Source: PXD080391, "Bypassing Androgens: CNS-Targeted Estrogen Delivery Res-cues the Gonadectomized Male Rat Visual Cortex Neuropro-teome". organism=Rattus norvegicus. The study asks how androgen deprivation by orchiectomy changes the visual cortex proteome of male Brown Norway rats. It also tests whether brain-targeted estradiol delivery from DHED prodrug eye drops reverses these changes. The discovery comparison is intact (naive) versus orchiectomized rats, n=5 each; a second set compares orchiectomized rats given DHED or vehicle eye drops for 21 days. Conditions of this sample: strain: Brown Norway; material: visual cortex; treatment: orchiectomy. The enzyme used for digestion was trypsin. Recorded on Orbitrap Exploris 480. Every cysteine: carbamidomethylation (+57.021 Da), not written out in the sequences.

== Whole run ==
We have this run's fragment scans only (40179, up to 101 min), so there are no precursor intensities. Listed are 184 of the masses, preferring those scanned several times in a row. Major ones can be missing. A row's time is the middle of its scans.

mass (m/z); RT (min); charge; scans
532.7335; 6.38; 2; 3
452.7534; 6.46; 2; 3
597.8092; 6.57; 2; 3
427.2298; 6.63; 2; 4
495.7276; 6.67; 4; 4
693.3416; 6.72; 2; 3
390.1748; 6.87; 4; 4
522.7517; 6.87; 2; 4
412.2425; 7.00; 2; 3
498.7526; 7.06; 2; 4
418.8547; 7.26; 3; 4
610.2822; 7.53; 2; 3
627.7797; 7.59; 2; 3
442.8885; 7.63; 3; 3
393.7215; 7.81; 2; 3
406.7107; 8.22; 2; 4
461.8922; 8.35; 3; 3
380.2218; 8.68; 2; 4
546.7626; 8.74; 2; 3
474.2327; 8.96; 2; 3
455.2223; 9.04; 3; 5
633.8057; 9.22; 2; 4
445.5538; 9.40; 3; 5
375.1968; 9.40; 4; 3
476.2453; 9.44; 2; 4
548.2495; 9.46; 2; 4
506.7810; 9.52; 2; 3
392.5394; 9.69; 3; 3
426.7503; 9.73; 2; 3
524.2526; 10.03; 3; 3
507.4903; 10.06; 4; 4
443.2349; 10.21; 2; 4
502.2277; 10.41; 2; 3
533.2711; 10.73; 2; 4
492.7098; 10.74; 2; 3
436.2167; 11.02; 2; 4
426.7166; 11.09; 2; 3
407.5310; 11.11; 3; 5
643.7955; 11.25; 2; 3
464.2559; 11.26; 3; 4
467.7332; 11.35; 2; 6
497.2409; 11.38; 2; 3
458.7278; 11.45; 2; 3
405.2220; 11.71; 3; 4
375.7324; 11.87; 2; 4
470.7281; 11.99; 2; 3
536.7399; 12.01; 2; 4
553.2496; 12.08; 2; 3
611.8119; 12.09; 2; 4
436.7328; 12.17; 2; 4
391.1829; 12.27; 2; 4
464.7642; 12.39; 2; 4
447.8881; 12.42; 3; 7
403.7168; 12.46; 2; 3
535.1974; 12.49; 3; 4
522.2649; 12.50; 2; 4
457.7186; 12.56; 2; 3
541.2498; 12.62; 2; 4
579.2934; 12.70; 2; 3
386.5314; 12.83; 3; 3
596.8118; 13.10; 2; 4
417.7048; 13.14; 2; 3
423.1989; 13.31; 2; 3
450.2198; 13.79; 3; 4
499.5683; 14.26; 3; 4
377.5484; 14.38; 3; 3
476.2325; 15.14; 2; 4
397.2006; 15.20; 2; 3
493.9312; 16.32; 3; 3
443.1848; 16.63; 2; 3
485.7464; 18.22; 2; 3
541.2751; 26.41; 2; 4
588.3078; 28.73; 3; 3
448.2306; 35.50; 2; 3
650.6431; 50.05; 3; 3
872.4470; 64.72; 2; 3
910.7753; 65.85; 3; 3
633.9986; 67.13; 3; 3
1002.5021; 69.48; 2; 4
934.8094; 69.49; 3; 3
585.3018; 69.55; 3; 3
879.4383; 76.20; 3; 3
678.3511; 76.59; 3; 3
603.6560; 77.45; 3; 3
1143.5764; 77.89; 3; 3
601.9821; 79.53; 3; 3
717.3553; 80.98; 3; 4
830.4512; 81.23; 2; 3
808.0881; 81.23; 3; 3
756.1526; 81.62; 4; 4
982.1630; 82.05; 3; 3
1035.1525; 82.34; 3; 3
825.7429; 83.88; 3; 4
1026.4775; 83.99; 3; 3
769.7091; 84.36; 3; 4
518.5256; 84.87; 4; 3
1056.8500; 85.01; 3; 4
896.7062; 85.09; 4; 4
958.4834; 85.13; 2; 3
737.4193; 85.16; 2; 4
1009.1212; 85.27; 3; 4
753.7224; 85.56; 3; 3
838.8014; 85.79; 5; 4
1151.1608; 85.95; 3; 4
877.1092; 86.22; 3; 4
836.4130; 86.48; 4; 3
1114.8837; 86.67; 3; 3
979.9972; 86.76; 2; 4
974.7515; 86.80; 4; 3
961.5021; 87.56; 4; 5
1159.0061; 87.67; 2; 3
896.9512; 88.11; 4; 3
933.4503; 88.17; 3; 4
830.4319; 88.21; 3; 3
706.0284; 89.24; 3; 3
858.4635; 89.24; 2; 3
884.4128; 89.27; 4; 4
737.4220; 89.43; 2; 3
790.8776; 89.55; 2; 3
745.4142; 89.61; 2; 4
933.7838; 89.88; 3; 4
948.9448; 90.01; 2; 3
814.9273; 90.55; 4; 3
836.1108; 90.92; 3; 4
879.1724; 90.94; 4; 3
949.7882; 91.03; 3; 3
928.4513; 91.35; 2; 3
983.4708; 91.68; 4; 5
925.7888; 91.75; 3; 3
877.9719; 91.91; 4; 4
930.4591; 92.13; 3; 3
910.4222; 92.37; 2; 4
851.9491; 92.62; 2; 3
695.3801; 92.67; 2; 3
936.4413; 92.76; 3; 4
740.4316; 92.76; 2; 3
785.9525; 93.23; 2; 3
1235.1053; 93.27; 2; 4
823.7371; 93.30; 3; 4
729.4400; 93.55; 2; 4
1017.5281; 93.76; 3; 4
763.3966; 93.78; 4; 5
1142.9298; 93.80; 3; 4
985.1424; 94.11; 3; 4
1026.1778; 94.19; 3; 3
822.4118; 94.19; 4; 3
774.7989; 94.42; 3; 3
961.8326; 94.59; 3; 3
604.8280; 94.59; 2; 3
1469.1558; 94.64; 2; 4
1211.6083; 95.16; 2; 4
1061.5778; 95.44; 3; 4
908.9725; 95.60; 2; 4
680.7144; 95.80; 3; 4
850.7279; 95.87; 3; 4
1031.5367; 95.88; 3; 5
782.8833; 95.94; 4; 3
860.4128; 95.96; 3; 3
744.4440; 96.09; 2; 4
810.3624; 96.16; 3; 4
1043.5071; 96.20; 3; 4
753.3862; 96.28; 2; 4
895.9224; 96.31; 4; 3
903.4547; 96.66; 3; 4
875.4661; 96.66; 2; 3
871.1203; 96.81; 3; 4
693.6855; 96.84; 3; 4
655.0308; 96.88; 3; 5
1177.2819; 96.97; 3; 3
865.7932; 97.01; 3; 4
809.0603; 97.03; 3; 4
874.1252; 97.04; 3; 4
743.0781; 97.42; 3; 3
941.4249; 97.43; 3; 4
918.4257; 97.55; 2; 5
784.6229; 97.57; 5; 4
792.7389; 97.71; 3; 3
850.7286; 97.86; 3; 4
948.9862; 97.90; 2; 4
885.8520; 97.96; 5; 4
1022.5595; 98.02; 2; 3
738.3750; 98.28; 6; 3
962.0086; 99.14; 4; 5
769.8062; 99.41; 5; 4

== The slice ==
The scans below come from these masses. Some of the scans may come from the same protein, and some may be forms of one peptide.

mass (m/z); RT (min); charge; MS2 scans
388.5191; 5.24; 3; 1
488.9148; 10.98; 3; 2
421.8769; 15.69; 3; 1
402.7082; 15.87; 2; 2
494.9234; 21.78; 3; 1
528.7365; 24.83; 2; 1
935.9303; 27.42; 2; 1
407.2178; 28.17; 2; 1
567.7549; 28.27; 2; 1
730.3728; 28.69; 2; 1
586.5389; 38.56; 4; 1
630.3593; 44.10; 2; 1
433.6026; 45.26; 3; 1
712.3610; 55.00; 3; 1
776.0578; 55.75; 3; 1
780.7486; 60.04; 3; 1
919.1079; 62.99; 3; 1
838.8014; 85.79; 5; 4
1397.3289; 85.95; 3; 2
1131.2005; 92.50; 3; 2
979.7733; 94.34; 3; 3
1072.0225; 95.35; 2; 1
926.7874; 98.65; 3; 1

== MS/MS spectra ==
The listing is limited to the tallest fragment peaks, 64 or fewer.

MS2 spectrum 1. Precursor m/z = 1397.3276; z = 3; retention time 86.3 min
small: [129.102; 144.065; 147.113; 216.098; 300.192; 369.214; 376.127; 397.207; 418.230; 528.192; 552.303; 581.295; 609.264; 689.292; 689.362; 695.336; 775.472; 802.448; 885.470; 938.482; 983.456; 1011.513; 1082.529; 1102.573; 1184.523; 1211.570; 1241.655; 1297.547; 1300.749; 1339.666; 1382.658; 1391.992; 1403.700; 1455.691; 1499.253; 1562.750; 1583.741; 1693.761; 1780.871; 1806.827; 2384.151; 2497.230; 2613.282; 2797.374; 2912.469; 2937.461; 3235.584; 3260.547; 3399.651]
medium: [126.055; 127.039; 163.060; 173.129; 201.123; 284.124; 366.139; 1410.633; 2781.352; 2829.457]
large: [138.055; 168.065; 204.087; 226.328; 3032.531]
Peak assignments:
y1 +K 147.113
y4 +AEA 418.230
y5 +Y 581.295
y6 +N 695.336
y8 +CK 983.456
y9 +V 1082.529
y10 +E 1211.570
y11 +K 1339.666
y13 +ED 1583.741
y21 2384.151
y22 +L 2497.230
b2 +SQ 216.098
b3 +C 376.127
b6 +LAE 689.292
b11 1297.547
b12 +I 1410.633
b15 +PAD 1693.761
b16 +L 1806.827
y1-H2O 129.102
y2-NH3 201.123
Best candidate: SQCLAEIEHDNIPADLPSIAADFVEDKEVCKNYAEAK (fairly confident)

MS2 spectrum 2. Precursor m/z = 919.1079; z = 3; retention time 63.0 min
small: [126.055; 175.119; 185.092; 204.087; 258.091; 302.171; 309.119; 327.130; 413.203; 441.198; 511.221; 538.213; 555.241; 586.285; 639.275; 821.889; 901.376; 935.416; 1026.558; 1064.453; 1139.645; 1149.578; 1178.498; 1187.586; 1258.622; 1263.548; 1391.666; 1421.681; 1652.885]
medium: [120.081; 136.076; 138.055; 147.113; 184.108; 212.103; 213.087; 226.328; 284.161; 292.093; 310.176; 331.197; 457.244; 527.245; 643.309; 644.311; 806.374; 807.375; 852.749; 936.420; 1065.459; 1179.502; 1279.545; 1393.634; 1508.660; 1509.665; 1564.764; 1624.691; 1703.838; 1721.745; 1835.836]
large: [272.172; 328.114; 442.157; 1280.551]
Peak assignments:
y1 +K 147.113
y3 +PS 331.197
y9 1026.558
y10 +I 1139.645
y15 1652.885
y22^2+ 1149.578
Best candidate: EAPCGSGDVETPLSTDIPERDVVPSK (tentative)

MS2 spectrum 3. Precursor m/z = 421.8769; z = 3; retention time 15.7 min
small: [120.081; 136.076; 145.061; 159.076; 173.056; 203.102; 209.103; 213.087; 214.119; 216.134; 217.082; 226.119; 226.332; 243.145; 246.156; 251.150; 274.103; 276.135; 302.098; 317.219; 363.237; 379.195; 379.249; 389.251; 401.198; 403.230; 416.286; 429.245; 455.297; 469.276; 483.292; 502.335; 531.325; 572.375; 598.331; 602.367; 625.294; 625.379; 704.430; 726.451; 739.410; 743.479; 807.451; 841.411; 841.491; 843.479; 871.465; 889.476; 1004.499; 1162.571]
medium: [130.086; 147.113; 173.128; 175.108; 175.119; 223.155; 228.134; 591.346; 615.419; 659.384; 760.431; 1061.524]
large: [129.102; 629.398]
Peak assignments:
y1 +R 175.119
y3 +VE 403.230
y4 +K 531.325
y5 +A 602.367
y6 +G 659.384
y7 +T 760.431
y8 +E 889.476
y9 +D 1004.499
y10 +G 1061.524
y11 +T 1162.571
b2 +TT 203.102
y8-H2O 871.465
a2 175.108
Best candidate: TTGDETGAKVER (confident)
Looks chimeric with: SKGGVVGIK, charge 2, m/z 422.77; its peaks: y1 147.113, b2 216.134, y3 317.219, y4 416.286, b5 429.245, y6 572.375, y7 629.398

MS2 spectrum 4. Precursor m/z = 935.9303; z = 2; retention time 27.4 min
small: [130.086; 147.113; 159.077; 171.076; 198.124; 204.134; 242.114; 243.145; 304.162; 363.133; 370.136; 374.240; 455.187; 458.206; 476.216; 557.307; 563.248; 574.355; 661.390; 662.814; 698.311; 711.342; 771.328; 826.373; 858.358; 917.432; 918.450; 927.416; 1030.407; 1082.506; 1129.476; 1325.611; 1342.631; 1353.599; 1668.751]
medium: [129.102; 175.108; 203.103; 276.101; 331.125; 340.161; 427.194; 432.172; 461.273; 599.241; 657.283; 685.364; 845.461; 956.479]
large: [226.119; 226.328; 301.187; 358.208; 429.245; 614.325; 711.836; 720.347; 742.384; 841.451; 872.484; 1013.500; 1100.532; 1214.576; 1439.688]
Peak assignments:
y1 +K 147.113
y2 +G 204.134
y3 +P 301.187
y4 +G 358.208
y5 +A 429.245
y6 +Q 557.307
y7 +G 614.325
y8 +A 685.364
y9 +G 742.384
y10 +V 841.451
y11 +D 956.479
y12 +G 1013.500
y13 +S 1100.532
y14 +N 1214.576
y15 +Q 1342.631
y16 +P 1439.688
y16^2+ 720.347
y19 +GGD 1668.751
b2 +TT 203.103
b5 +GGD 432.172
b7 +PQ 657.283
b8 +N 771.328
b9 +S 858.358
b11 +GD 1030.407
b12 +V 1129.476
y1-H2O 129.102
y1-NH3 130.086
y15-NH3 1325.611
y15-H2O^2+ 662.814
y16-H2O^2+ 711.342
y16-NH3^2+ 711.836
y19-NH3^2+ 826.373
b3-H2O 242.114
a2 175.108
prec-NH3^2+ 927.416
int. TG 159.077
int. PQ-CO 198.124
int. PQ 226.119
int. TGGD 331.125
int. PQN 340.161
int. PQNS 427.194
int. DPQN 455.187
int. PQNSGD 599.241
Best candidate: TTGGDPQNSGDVGAGQAGPGK (confident)

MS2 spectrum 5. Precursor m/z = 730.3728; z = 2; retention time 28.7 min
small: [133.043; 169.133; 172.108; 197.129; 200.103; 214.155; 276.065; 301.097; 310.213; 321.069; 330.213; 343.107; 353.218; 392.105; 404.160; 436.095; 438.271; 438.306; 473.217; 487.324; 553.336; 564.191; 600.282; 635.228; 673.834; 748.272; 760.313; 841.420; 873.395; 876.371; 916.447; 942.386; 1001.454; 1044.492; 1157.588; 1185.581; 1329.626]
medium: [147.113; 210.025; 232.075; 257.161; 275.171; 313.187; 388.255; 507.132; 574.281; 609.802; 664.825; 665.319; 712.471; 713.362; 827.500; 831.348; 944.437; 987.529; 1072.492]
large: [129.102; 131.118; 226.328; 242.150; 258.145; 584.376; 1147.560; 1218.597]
Peak assignments:
y1 +K 147.113
y2 +Q 275.171
y3 +L 388.255
y4 +V 487.324
y5 +P 584.376
y6 +K 712.471
y7 +D 827.500
y8 +C 987.529
y9 +C 1147.560
y9^2+ 574.281
y10 +A 1218.597
y10^2+ 609.802
y11^2+ +Q 673.834
b2 +LQ 242.150
b3 +A 313.187
b4 +C 473.217
b6 +CD 748.272
b7 +K 876.371
b9 +PV 1072.492
b10 +L 1185.581
y1-H2O 129.102
y2-H2O 257.161
y2-NH3 258.145
y11-NH3 1329.626
y11-H2O^2+ 664.825
y11-NH3^2+ 665.319
a2 214.155
a9 1044.492
int. PV-CO 169.133
int. QA-CO 172.108
int. PV 197.129
int. QA 200.103
int. AC 232.075
int. CD 276.065
int. PVL 310.213
int. CC 321.069
int. ACC 392.105
int. CDK 404.160
int. CCD 436.095
int. PVLQ 438.271
int. KPVL 438.306
int. ACCD 507.132
int. CCDK 564.191
immonium C(cam) 133.043
Best candidate: LQACCDKPVLQK (confident)

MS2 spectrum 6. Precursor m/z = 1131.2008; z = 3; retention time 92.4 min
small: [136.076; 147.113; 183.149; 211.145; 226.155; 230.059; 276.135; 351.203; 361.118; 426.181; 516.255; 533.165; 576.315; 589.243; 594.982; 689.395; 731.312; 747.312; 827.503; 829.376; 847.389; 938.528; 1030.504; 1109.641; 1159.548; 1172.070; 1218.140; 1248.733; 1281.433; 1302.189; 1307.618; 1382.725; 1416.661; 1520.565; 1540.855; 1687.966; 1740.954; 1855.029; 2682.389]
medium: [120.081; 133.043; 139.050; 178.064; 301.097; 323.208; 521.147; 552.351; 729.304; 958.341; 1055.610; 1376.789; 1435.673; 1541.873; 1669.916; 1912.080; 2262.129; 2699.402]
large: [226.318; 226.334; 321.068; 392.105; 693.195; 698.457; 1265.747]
Peak assignments:
y1 +K 147.113
y6 698.457
y7 +E 827.503
y9 +VE 1055.610
y11 +PL 1265.747
y14 +EFQ 1669.916
y15 +A 1740.954
y24 2699.402
b2 +CC 321.068
b3 +A 392.105
b4 +E 521.147
b6 +GD 693.195
b9 +PPA 958.341
b11 +CY 1281.433
y8-H2O 938.528
y11-NH3 1248.733
y12-NH3 1376.789
y24-NH3 2682.389
b14-H2O 1520.565
a1 133.043
int. PL-CO 183.149
int. PL 211.145
int. PK 226.155
int. FQ 276.135
int. CAE 361.118
int. PPAC 426.181
int. PKNLV 552.351
int. PPACY 589.243
immonium F 120.081
immonium Y 136.076
Best candidate: CCAEGDPPACYGTVLAEFQPLVEEPKNLVK (fairly confident)

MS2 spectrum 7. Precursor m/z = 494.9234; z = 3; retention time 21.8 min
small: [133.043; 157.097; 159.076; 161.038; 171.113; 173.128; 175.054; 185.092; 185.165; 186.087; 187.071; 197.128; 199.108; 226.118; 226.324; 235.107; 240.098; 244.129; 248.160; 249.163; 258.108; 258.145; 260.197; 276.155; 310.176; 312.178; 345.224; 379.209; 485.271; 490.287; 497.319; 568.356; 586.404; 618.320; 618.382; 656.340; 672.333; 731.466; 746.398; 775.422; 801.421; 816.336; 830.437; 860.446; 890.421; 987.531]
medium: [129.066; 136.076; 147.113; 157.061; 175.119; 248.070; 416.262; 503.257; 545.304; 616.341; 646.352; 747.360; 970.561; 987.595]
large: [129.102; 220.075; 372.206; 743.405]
Peak assignments:
y1 +R 175.119
y4 +PPK 497.319
y4^2+ 249.163
y5 +A 568.356
b2 +DK 244.129
b8 816.336
b2-H2O 226.118
Best candidate: DKSPSEGDVAPPKR (fairly confident)
Looks chimeric with: CSPTEAAVR, charge 2, m/z 495.74; its peaks: b2 248.070, y3 345.224, y4 416.262, y5 545.304, y6 646.352, y7 743.405, y8 830.437

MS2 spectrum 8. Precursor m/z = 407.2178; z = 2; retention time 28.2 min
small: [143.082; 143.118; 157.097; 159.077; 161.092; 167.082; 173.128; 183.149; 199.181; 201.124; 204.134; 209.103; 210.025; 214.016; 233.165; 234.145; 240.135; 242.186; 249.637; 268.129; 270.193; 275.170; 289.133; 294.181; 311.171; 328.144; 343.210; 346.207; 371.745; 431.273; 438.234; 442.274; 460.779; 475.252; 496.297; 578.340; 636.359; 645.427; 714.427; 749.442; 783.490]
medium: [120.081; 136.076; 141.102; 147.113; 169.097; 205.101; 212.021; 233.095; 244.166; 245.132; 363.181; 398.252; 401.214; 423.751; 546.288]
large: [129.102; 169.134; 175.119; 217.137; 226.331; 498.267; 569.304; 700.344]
Peak assignments:
y1 +R 175.119
y3 +PE 401.214
y4 +P 498.267
y4^2+ 249.637
y5 +A 569.304
y6 +M 700.344
b2 +IM 245.132
a2 217.137
Best candidate: IMAPPER (confident)

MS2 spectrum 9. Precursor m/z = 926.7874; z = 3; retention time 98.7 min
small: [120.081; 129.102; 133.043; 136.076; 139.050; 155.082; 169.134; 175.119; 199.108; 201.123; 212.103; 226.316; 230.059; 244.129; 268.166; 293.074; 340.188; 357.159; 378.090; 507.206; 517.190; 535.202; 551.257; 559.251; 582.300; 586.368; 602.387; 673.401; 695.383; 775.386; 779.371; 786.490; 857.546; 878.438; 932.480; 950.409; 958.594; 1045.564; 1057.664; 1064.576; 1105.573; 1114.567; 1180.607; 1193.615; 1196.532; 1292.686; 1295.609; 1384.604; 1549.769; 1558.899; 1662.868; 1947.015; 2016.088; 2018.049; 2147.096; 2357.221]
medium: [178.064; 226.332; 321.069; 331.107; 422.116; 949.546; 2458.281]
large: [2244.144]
Peak assignments:
y1 +R 175.119
y5 586.368
y6 +S 673.401
y7 +L 786.490
y8 +Y 949.546
y9 +D 1064.576
y10 +E 1193.615
y11 +V 1292.686
y13 +PC 1549.769
y13^2+ 775.386
y14 +L 1662.868
y16 +QR 1947.015
y17 +A 2018.049
y18 +E 2147.096
y19 +P 2244.144
y20 +L 2357.221
y21 +T 2458.281
b2 +CC 321.069
b3 +T 422.116
b4 +L 535.202
b4-H2O 517.190
a1 133.043
a2 293.074
a4 507.206
int. LS 201.123
int. LPE 340.188
int. PCV 357.159
int. PEAQR 582.300
int. PEAQRL 695.383
immonium Y 136.076
Best candidate: CCTLPEAQRLPCVEDYLSAILNR (confident)

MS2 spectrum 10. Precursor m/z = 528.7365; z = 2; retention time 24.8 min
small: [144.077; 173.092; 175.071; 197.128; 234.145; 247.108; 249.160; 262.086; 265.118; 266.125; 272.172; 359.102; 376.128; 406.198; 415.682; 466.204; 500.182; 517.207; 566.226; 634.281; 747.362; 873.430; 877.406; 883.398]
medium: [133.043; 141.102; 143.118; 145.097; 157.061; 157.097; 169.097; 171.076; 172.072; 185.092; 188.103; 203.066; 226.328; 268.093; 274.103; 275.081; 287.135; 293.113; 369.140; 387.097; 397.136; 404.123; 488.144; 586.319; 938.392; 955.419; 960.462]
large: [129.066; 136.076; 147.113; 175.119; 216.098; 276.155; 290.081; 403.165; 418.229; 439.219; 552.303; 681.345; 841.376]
Peak assignments:
y1 +K 147.113
y2 +E 276.155
y3 +Y 439.219
y4 +L 552.303
y5 +E 681.345
y6 +C 841.376
y7 +N 955.419
b2 +TN 216.098
b3 +C 376.128
y7-NH3 938.392
b3-NH3 359.102
b4-NH3 488.144
a2 188.103
int. CE-CO 262.086
int. YE-CO 265.118
int. NC 275.081
int. CE 290.081
int. YE 293.113
int. CEL 403.165
int. NCE 404.123
int. ELY 406.198
int. NCEL 517.207
int. CELY 566.226
immonium C(cam) 133.043
immonium Y 136.076
Best candidate: TNCELYEK (confident)

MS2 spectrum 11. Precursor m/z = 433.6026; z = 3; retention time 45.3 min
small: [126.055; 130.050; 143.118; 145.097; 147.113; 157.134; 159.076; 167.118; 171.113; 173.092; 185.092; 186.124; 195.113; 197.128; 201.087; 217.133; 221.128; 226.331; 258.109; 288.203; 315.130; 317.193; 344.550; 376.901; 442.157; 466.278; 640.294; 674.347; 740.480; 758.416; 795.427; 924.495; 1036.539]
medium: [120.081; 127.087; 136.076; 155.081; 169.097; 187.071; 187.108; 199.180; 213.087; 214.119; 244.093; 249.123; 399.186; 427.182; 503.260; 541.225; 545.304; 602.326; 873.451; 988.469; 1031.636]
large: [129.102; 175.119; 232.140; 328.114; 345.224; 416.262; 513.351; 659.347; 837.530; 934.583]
Peak assignments:
y1 +R 175.119
y4 +PIK 513.351
y7 +GGL 740.480
y8 +P 837.530
y9 +P 934.583
y10 +P 1031.636
y10^3+ 344.550
y11^3+ +P 376.901
b2 +LG 171.113
a2 143.118
Best candidate: LGPPPPGGLPIKR (confident)
Looks chimeric with: VNPDDVGGEALGR, charge 3, m/z 433.55; its peaks: b2 214.119, y2 232.140, y3 345.224, y4 416.262, b5 541.225, y5 545.304, y6 602.326, b6 640.294, y7 659.347, y8 758.416, y10 988.469

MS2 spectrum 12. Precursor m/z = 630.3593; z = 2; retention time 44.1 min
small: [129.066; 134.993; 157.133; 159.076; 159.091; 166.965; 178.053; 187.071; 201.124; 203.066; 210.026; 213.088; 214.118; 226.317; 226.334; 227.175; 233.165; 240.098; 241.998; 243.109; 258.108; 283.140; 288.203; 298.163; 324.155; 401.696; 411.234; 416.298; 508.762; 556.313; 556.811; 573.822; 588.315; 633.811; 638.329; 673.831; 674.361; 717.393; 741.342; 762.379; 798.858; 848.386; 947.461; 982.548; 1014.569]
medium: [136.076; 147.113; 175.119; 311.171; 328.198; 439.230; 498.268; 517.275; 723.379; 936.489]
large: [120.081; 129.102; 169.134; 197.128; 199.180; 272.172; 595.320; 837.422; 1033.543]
Peak assignments:
y1 +R 175.119
y2 +P 272.172
y4 +PE 498.268
y5 +P 595.320
y5^2+ 298.163
y6 +Q 723.379
y7 +N 837.422
y8 +V 936.489
y9 +P 1033.543
y9^2+ 517.275
y10^2+ +I 573.822
b2 +LI 227.175
y9-NH3^2+ 508.762
a2 199.180
int. PV-CO 169.134
int. PV 197.128
int. VN 214.118
int. NQ 243.109
int. PVN 311.171
int. PPE 324.155
int. PVNQ 439.230
Best candidate: LIPVNQPPEPR (confident)

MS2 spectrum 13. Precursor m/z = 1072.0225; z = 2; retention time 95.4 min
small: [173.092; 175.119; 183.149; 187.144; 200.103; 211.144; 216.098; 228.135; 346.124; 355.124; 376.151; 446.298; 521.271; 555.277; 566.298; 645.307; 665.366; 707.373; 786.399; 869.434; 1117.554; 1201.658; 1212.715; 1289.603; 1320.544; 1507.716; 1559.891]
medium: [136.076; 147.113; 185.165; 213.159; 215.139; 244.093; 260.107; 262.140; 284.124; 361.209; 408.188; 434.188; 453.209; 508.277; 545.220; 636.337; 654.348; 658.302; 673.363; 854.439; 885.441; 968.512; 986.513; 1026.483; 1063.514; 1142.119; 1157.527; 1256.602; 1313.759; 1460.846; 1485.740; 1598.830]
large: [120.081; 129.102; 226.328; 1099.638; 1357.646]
Peak assignments:
y1 +K 147.113
y2 +D 262.140
y3 +V 361.209
y4 +F 508.277
y5 +Q 636.337
y6 +A 707.373
y7 +F 854.439
y9 +GD 1026.483
y10 +M 1157.527
y11 +V 1256.602
y12 +T 1357.646
y13 +K 1485.740
y14 +L 1598.830
b2 +AT 173.092
b5 +EDQ 545.220
b6 +L 658.302
b7 +K 786.399
b9 +TV 986.513
b10 +M 1117.554
b12 +GD 1289.603
b12^2+ 645.307
b14 +FA 1507.716
y1-H2O 129.102
b3-H2O 284.124
b8-H2O 869.434
b9-H2O 968.512
prec-NH3^2+ 1063.514
int. AQ 200.103
int. DQ-CO 216.098
int. DQ 244.093
int. TED 346.124
immonium F 120.081
Best candidate: ATEDQLKTVMGDFAQFVDK (confident)

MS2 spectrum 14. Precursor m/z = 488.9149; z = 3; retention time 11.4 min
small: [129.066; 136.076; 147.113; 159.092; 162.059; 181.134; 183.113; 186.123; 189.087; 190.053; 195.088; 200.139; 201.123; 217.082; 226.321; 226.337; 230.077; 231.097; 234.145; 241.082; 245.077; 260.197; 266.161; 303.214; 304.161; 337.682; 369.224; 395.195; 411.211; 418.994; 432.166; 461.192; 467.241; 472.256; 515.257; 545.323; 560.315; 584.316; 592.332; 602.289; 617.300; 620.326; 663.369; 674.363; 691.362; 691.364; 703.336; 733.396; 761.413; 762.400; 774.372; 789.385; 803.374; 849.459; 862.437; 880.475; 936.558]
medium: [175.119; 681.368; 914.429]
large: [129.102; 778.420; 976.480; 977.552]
Peak assignments:
y1 +R 175.119
y2 +E 304.161
y5 +GGP 515.257
y6 +S 602.289
y7 +T 703.336
y8 +A 774.372
b5 620.326
b6 +A 691.364
b7 +A 762.400
a5 592.332
a6 663.369
Best candidate: HRPTQAATSGGPER (fairly confident)
Looks chimeric with: KAPPSQPPR, charge 2, m/z 489.28; its peaks: b2 200.139, y3 369.224, y5 584.316, y6 681.368, y7 778.420, y8 849.459

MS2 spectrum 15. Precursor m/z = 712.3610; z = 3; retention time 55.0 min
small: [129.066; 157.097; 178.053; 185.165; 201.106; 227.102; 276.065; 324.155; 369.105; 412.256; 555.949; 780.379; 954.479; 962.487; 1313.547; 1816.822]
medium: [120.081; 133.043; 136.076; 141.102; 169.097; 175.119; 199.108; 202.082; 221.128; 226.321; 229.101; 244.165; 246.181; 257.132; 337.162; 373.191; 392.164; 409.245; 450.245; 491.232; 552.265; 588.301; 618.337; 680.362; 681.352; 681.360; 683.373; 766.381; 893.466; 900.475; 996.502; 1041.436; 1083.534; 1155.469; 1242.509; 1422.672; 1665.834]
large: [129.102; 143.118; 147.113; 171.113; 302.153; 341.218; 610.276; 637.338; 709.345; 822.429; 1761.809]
Peak assignments:
y1 +K 147.113
y2 +P 244.165
y3 +P 341.218
y4 +A 412.256
y7 +GDV 683.373
y10 +PSE 996.502
y11 +S 1083.534
y16 1665.834
b2 +GI 171.113
b3 +M 302.153
b4 +A 373.191
y1-H2O 129.102
a2 143.118
int. PPE 324.155
int. PPEID 552.265
int. PPEIDK 680.362
Best candidate: GIMAPPEIDKSPSEGDVAPPK (confident)
Looks chimeric with: QAHLCVLASNCDEPMYVK, charge 3, m/z 712.33; its peaks: y2 246.181, b3 337.162, y3 409.245, b4 450.245, b5 610.276, y5 637.338, b6 709.345, y6 766.381, b7 822.429, b8 893.466, y8 1041.436, y10 1242.509, y11 1313.547

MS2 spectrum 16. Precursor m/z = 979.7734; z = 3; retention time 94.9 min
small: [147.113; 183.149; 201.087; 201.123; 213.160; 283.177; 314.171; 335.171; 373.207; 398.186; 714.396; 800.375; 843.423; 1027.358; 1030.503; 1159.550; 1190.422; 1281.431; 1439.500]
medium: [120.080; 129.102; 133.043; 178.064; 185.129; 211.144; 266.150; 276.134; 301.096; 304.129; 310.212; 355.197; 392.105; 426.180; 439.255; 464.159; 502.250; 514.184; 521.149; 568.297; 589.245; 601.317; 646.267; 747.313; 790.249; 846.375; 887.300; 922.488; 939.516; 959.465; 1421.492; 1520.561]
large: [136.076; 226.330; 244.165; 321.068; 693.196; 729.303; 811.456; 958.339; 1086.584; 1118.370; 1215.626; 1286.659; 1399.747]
Relative to scan 6, this peptide measures about 454.28 Da lighter. Shared peaks include scan 6's b2, b3, b4, b6, b9, b11 and y1. Moved by the same mass: that scan's y9 to 601.317 (y5 here), y11 to 811.456 (y7 here), y14 to 1215.626 (y10 here), y15 to 1286.659 (y11 here).
Peak assignments:
y1 +K 147.113
y2 +P 244.165
y3 +E 373.207
y4 +E 502.250
y5 +V 601.317
y7 +PL 811.456
y8 +Q 939.516
y9 +F 1086.584
y10 +E 1215.626
y11 +A 1286.659
y12 +L 1399.747
b2 +CC 321.068
b3 +A 392.105
b4 +E 521.149
b6 +GD 693.196
b7 +P 790.249
b8 +P 887.300
b9 +A 958.339
b10 +C 1118.370
b11 +Y 1281.431
b13 +GT 1439.500
y1-H2O 129.102
y3-H2O 355.197
y8-NH3 922.488
b13-H2O 1421.492
b14-H2O 1520.561
a1 133.043
int. PL-CO 183.149
int. LA 185.129
int. AE 201.087
int. TV 201.123
int. PL 211.144
int. VL 213.160
int. PPA 266.150
int. FQ 276.134
int. PLV 310.212
int. LAE 314.171
int. PPAC 426.180
int. PLVE 439.255
int. PLVEE 568.297
int. PPACY 589.245
int. PPACYG 646.267
immonium F 120.080
immonium Y 136.076
Best candidate: CCAEGDPPACYGTVLAEFQPLVEEPK (confident)

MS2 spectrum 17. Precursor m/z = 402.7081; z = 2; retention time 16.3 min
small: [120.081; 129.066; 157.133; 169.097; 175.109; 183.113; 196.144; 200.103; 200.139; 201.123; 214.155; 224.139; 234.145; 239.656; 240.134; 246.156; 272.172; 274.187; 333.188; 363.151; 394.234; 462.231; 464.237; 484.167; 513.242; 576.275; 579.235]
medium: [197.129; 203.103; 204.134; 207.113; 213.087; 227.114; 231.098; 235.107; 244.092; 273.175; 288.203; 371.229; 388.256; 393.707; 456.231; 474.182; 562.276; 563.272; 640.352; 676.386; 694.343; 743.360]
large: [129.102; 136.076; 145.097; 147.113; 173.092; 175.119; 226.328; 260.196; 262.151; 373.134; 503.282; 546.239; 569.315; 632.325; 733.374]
Against scan 13, the neutral mass is about 1338.63 Da lighter. The peaks in common include scan 13's b2 and y1. Shifted by that mass: scan 13's y14 to 260.196 (y2 here).
Peak assignments:
y1 +K 147.113
y2 +L 260.196
y3 +Q 388.256
y4 +D 503.282
y5 +E 632.325
y6 +T 733.374
b2 +AT 173.092
y1-H2O 129.102
y3-NH3 371.229
a2 145.097
prec-H2O^2+ 393.707
int. EDQ 373.134
int. TEDQ 474.182
Best candidate: ATEDQLK (confident)

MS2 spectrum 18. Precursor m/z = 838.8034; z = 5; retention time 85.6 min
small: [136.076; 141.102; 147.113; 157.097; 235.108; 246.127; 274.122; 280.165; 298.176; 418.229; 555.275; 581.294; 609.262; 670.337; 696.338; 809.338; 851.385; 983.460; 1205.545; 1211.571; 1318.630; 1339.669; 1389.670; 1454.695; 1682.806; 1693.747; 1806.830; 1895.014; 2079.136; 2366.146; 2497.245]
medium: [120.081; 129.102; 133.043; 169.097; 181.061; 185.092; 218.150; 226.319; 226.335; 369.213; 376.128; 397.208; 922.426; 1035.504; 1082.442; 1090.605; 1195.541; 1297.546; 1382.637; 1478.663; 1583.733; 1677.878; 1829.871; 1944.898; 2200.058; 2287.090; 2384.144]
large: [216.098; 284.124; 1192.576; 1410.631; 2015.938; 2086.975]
Same neutral mass as scan 1, in a different charge state. Shared peaks include that scan's y4, y5, y8, y10, y11, y13, y21 and y22.
Peak assignments:
y1 +K 147.113
y2 +A 218.150
y4 +AE 418.229
y5 +Y 581.294
y8 +CKN 983.460
y10 +EV 1211.571
y11 +K 1339.669
y11^2+ 670.337
y12 +D 1454.695
y13 +E 1583.733
y14 +V 1682.806
y15 +F 1829.871
y16 +D 1944.898
y17 +A 2015.938
y18 +A 2086.975
y19 +I 2200.058
y20 +S 2287.090
y21 +P 2384.144
y21^2+ 1192.576
y22 +L 2497.245
b2 +SQ 216.098
b3 +C 376.128
b11 1297.546
b12 +I 1410.631
b15 +PAD 1693.747
b16 +L 1806.830
y1-H2O 129.102
y21-H2O 2366.146
a12 1382.637
int. PA-CO 141.102
int. PS-CO 157.097
int. PA 169.097
int. PS 185.092
int. YA 235.108
int. CL-CO 246.127
int. CL 274.122
int. LPS-H2O 280.165
int. PAD 284.124
int. LPS 298.176
int. PSIA 369.213
int. IPAD 397.208
int. PSIAAD 555.275
immonium F 120.081
immonium C(cam) 133.043
immonium Y 136.076
Best candidate: SQCLAEIEHDNIPADLPSIAADFVEDKEVCKNYAEAK (confident)

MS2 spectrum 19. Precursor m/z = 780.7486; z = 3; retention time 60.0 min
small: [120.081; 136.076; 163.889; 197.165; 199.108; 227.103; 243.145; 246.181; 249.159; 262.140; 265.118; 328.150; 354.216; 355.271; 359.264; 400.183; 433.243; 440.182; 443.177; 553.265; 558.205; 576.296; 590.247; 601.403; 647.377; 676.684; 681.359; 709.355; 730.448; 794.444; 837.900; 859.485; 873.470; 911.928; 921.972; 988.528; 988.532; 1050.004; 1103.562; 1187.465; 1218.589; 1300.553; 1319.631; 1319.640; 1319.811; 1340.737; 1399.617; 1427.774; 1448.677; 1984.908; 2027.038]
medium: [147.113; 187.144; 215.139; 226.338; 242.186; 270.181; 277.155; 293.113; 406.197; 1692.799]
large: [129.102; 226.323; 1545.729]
Peak assignments:
y1 +K 147.113
y2 +D 262.140
y5 +SVQ 576.296
y8 +PSL 873.470
y12 1340.737
y13 +S 1427.774
y18^2+ 921.972
y20 +PS 2027.038
b2 +TL 215.139
y1-H2O 129.102
a2 187.144
Best candidate: TLVPSGSAAESPLKEPSLSVQDK (fairly confident)
Looks chimeric with: IKIYEFPETDDEEENKLVK, charge 3, m/z 780.39; its peaks: b2 242.186, y2 246.181, b3 355.271, y3 359.264, y5 601.403, b5 647.377, y6 730.448, b6 794.444, y7 859.485, y8 988.532, y9 1103.562, y10 1218.589, y11 1319.631, y12 1448.677, y13 1545.729, y14 1692.799, y16 1984.908

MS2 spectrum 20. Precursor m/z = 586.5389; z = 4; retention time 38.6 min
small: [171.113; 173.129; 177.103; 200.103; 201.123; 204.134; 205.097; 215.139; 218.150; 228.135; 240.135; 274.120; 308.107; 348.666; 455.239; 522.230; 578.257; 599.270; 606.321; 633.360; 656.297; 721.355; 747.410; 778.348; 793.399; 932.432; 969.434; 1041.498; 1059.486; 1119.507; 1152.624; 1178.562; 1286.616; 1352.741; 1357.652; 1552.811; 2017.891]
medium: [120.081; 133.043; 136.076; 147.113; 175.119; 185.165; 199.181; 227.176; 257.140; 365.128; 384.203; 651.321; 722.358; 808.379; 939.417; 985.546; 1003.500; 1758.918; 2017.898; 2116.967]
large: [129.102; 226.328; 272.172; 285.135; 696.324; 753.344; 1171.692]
Peak assignments:
y1 +R 175.119
y6 606.321
y8 +SD 808.379
y9 +M 939.417
y19 2017.898
y20 +V 2116.967
b2 +IL 227.176
b20^2+ 1041.498
a2 199.181
Best candidate: ILVSSSRPQSPDHMSDASVSSR (fairly confident)

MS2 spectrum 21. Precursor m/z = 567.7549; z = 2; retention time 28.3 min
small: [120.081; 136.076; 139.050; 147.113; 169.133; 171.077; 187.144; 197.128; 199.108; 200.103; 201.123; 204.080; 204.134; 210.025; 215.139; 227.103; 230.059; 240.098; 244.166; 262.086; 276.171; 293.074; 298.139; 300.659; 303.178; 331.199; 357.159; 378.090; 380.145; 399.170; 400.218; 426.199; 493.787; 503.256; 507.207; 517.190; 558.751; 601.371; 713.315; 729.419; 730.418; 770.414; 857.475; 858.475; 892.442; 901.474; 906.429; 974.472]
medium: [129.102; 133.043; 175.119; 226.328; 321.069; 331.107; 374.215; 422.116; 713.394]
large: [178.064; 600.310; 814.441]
Compared with scan 9, this peptide measures about 1643.85 Da lighter. Recurring here: that scan's b2, b3 and y1. Shifted by that mass: that scan's y16 to 303.178 (y2 here), y18 to 503.256 (y4 here), y19 to 600.310 (y5 here), y21 to 814.441 (y7 here).
Peak assignments:
y1 +R 175.119
y2 +Q 303.178
y3 +A 374.215
y4 +E 503.256
y5 +P 600.310
y5^2+ 300.659
y6 +L 713.394
y7 +T 814.441
y8 +C 974.472
b2 +CC 321.069
b3 +T 422.116
b4-H2O 517.190
a1 133.043
a2 293.074
prec-H2O^2+ 558.751
int. TL-CO 187.144
int. TL-H2O 197.128
int. PE-CO 199.108
int. AQ 200.103
int. TL 215.139
int. PE 227.103
int. CT 262.086
int. PEA 298.139
int. PEAQ 426.199
Best candidate: CCTLPEAQR (confident)

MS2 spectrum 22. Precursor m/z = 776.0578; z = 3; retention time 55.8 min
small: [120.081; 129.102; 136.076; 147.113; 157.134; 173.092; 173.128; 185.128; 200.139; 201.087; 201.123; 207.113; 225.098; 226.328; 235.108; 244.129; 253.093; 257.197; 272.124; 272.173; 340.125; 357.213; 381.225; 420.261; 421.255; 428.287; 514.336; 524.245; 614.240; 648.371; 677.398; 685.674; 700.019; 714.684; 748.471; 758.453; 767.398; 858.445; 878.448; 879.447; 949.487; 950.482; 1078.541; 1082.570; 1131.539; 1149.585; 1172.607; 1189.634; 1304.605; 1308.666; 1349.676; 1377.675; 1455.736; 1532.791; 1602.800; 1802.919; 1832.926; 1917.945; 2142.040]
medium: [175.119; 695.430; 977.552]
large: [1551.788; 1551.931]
Peak assignments:
y1 +R 175.119
y6 695.430
y10 1082.570
y12 +PE 1308.666
y13 +F 1455.736
y14 +F 1602.800
y15^2+ +I 858.445
y16 +S 1802.919
y17 +D 1917.945
y18^3+ +H 685.674
y19 +S 2142.040
y19^3+ 714.684
b2 +AL 185.128
b5 +SHD 524.245
a2 157.134
int. SHD 340.125
int. PESGQD 614.240
immonium F 120.081
Best candidate: ALSHDSIFFPESGQDPARPVR (confident)

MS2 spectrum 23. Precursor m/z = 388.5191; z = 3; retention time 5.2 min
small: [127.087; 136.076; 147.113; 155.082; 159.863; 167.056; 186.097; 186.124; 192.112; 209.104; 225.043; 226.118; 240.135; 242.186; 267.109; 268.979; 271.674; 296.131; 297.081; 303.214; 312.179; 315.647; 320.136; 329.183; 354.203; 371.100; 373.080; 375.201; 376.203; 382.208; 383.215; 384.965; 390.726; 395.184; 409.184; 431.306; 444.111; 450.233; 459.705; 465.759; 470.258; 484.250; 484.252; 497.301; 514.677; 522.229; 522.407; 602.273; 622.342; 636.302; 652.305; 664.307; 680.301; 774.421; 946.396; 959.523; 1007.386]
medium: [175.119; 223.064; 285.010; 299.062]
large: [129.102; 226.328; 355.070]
Peak assignments:
y1 +K 147.113
y4 +HEA 484.252
b4 522.229
b6 +SA 680.301
b7^2+ +H 409.184
b8 +E 946.396
y1-H2O 129.102
y3-H2O 329.183
b5-H2O^2+ 296.131
a6 652.305
immonium Y 136.076
Best candidate: YRDSSAHEAK (fairly confident)

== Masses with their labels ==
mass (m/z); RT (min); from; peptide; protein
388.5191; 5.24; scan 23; YRDSSAHEAK; Cracdl
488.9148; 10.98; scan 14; HRPTQAATSGGPER; Cracdl
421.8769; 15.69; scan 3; TTGDETGAKVER; Rps3a
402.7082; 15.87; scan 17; ATEDQLK; Alb
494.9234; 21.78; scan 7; DKSPSEGDVAPPKR; Cracdl
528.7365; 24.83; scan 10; TNCELYEK; Alb
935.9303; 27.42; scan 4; TTGGDPQNSGDVGAGQAGPGK; Cracdl
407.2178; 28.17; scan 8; IMAPPER; Cracdl
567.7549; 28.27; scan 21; CCTLPEAQR; Alb
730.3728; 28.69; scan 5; LQACCDKPVLQK; Alb
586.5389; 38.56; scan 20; ILVSSSRPQSPDHMSDASVSSR; Cracdl
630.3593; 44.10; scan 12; LIPVNQPPEPR; Cracdl
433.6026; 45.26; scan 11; LGPPPPGGLPIKR; Cracdl
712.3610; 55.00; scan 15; GIMAPPEIDKSPSEGDVAPPK; Cracdl
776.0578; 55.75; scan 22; ALSHDSIFFPESGQDPARPVR; Cracdl
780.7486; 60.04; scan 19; TLVPSGSAAESPLKEPSLSVQDK; Cracdl
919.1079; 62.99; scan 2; EAPCGSGDVETPLSTDIPERDVVPSK (uncertain); Cracdl, if the peptide is right
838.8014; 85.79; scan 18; SQCLAEIEHDNIPADLPSIAADFVEDKEVCKNYAEAK; Alb
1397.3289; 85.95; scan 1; SQCLAEIEHDNIPADLPSIAADFVEDKEVCKNYAEAK; Alb
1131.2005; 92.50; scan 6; CCAEGDPPACYGTVLAEFQPLVEEPKNLVK; Alb
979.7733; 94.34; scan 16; CCAEGDPPACYGTVLAEFQPLVEEPK; Alb
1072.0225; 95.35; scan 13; ATEDQLKTVMGDFAQFVDK; Alb
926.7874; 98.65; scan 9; CCTLPEAQRLPCVEDYLSAILNR; Alb

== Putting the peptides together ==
- Scans 1, 5, 6, 9, 10, 13, 16, 17, 18 and 21: 9 peptides of Albumin (Alb, P02770). These scans cover residues 299-347, 384-421, 461-483 and 563-581 of its 608 residues.
- Scans 4, 7, 8, 11, 12, 14, 15, 19, 20, 22 and 23: 11 peptides of CRACD like (Cracdl, A0A8I6AQQ3). These scans cover residues 117-137, 161-173, 207-228, 504-524, 608-628, 708-730, 738-751, 830-850, 887-896 and 983-993 of its 1160 residues. Scan 2 may belong here too.